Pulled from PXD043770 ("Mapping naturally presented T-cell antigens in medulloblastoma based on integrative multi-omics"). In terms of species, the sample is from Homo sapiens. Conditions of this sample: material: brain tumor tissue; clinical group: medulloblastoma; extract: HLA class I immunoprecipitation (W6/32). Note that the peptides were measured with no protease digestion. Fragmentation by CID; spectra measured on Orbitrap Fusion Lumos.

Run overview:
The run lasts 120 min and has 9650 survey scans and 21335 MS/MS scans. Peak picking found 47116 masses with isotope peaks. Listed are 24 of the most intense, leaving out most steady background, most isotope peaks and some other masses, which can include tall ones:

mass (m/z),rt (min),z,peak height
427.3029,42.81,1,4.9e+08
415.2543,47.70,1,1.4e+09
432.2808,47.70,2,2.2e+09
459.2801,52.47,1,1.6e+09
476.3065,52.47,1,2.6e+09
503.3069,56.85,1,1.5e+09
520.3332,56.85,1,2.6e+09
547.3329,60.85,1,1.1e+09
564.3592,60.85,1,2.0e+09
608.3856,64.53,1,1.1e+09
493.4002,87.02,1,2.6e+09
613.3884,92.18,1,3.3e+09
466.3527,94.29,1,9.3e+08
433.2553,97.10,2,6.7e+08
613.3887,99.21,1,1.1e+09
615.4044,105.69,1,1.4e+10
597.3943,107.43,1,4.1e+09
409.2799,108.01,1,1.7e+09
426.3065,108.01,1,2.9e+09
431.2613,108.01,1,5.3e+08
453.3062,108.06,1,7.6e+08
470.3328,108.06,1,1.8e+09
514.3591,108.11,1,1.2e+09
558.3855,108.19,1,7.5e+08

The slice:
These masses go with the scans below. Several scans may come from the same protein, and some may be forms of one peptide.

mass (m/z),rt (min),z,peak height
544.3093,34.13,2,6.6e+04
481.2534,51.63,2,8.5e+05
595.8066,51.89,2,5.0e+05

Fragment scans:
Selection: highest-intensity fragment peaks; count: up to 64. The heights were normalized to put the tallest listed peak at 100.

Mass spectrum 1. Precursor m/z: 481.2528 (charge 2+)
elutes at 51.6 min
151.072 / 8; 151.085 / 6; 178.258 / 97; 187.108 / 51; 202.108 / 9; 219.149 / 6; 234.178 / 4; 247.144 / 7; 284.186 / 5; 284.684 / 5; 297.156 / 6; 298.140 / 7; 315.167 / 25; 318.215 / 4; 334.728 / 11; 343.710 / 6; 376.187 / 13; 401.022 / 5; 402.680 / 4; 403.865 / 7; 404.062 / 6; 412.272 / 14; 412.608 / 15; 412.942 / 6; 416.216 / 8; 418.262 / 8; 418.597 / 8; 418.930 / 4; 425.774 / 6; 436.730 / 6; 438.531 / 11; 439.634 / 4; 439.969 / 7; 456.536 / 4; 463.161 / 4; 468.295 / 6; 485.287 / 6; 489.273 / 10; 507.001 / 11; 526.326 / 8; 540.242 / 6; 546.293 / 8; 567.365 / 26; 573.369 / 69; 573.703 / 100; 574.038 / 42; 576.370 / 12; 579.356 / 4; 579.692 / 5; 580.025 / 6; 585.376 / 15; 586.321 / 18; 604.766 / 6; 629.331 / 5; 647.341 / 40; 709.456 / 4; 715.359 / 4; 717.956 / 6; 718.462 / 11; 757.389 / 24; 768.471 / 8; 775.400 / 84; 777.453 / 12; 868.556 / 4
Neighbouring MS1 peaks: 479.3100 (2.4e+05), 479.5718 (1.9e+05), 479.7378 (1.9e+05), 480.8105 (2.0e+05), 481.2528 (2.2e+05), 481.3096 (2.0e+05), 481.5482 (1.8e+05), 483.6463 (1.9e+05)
Possible identities:
1. FVELGTQPA [near certain, 99%]
Assigned peaks:
  187.11 y2
  219.15 a2
  247.14 b2
  297.16 y3-H2O
  298.14 y3-NH3
  315.17 y3
  376.19 b3
  416.22 y4
  489.27 b4
  546.29 b5
  586.32 y6
  629.33 b6-H2O
  647.34 b6
  715.36 y7
  757.39 b7-H2O
  775.40 b7

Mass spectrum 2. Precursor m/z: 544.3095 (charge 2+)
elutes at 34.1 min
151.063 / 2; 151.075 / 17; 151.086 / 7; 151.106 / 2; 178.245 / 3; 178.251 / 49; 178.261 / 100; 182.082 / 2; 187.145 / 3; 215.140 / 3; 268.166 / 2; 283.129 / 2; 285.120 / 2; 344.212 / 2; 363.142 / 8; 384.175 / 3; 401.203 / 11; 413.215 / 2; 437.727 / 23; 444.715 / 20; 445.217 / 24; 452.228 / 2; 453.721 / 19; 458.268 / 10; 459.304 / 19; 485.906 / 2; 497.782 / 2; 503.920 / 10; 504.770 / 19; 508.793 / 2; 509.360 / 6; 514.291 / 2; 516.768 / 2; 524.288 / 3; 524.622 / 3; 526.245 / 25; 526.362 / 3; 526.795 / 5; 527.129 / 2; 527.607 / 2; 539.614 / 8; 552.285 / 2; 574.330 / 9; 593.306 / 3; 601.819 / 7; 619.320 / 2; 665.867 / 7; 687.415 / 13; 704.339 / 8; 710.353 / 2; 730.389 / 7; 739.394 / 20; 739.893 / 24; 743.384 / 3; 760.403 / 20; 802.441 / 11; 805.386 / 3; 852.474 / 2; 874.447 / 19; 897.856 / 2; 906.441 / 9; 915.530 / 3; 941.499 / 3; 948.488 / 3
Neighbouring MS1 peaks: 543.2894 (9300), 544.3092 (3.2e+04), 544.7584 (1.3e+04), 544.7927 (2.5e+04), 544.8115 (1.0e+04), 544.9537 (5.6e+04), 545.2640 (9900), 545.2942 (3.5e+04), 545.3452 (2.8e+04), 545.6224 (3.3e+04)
Possible identities:
1. ATLDIDGVRK [very likely, 90%]
Assigned peaks:
  268.17 b3-H2O
  344.21 y6²⁺
  401.20 b4
  458.27 y8²⁺
  459.30 y4
  508.79 y9²⁺
  514.29 b5
  574.33 y5
  687.42 y6
  802.44 y7
  915.53 y8
  941.50 b9

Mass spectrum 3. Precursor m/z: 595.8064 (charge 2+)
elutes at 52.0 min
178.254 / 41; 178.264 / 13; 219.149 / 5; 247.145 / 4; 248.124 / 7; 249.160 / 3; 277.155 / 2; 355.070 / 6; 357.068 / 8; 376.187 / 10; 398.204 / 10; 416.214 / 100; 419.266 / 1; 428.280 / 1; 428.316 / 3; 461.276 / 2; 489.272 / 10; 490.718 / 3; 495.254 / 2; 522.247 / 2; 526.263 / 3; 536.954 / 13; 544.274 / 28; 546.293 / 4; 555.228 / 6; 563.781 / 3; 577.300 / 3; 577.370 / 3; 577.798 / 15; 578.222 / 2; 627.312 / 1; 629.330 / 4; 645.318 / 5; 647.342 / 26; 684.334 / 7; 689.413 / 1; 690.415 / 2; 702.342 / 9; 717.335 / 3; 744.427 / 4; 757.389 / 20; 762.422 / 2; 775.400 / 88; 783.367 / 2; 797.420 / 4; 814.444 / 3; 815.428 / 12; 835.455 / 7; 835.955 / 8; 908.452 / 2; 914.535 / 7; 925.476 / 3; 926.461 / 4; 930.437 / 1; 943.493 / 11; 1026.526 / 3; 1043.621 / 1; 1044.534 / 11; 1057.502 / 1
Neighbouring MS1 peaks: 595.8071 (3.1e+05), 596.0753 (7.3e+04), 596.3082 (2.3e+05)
Against scan 1, the neutral mass is about 229.11 Da heavier. The peaks in common include scan 1's b2, b3, b4, b5, b6 and b7. Moved by the same mass: that scan's y2 to 416.21 (y4 here), y3 to 544.27 (y5 here), y4 to 645.32 (y6 here), y6 to 815.43 (y8 here).
Possible identities:
1. FVELGTQPATQ [near certain, 99%]
Assigned peaks:
  219.15 a2
  247.15 b2
  248.12 y2
  376.19 b3
  398.20 y4-H2O
  416.21 y4
  461.28 a4
  489.27 b4
  526.26 y5-H2O
  544.27 y5
  546.29 b5
  627.31 y6-H2O
  629.33 b6-H2O
  645.32 y6
  647.34 b6
  684.33 y7-H2O
  702.34 y7
  757.39 b7-H2O
  775.40 b7
  797.42 y8-H2O
  815.43 y8
  925.48 b9-H2O
  926.46 b9-NH3
  943.49 b9
  1026.53 b10-H2O
  1044.53 b10

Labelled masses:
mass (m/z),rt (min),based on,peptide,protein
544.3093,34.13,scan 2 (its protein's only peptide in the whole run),ATLDIDGVRK,GPHN (rests on one peptide)
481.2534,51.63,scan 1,FVELGTQPA,APOA2
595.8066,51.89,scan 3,FVELGTQPATQ,APOA2

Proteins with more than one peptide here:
- Scans 1 and 3: 2 peptides of Apolipoprotein A-II (APOA2, P02652). These scans cover residues 90-100 of its 100 residues.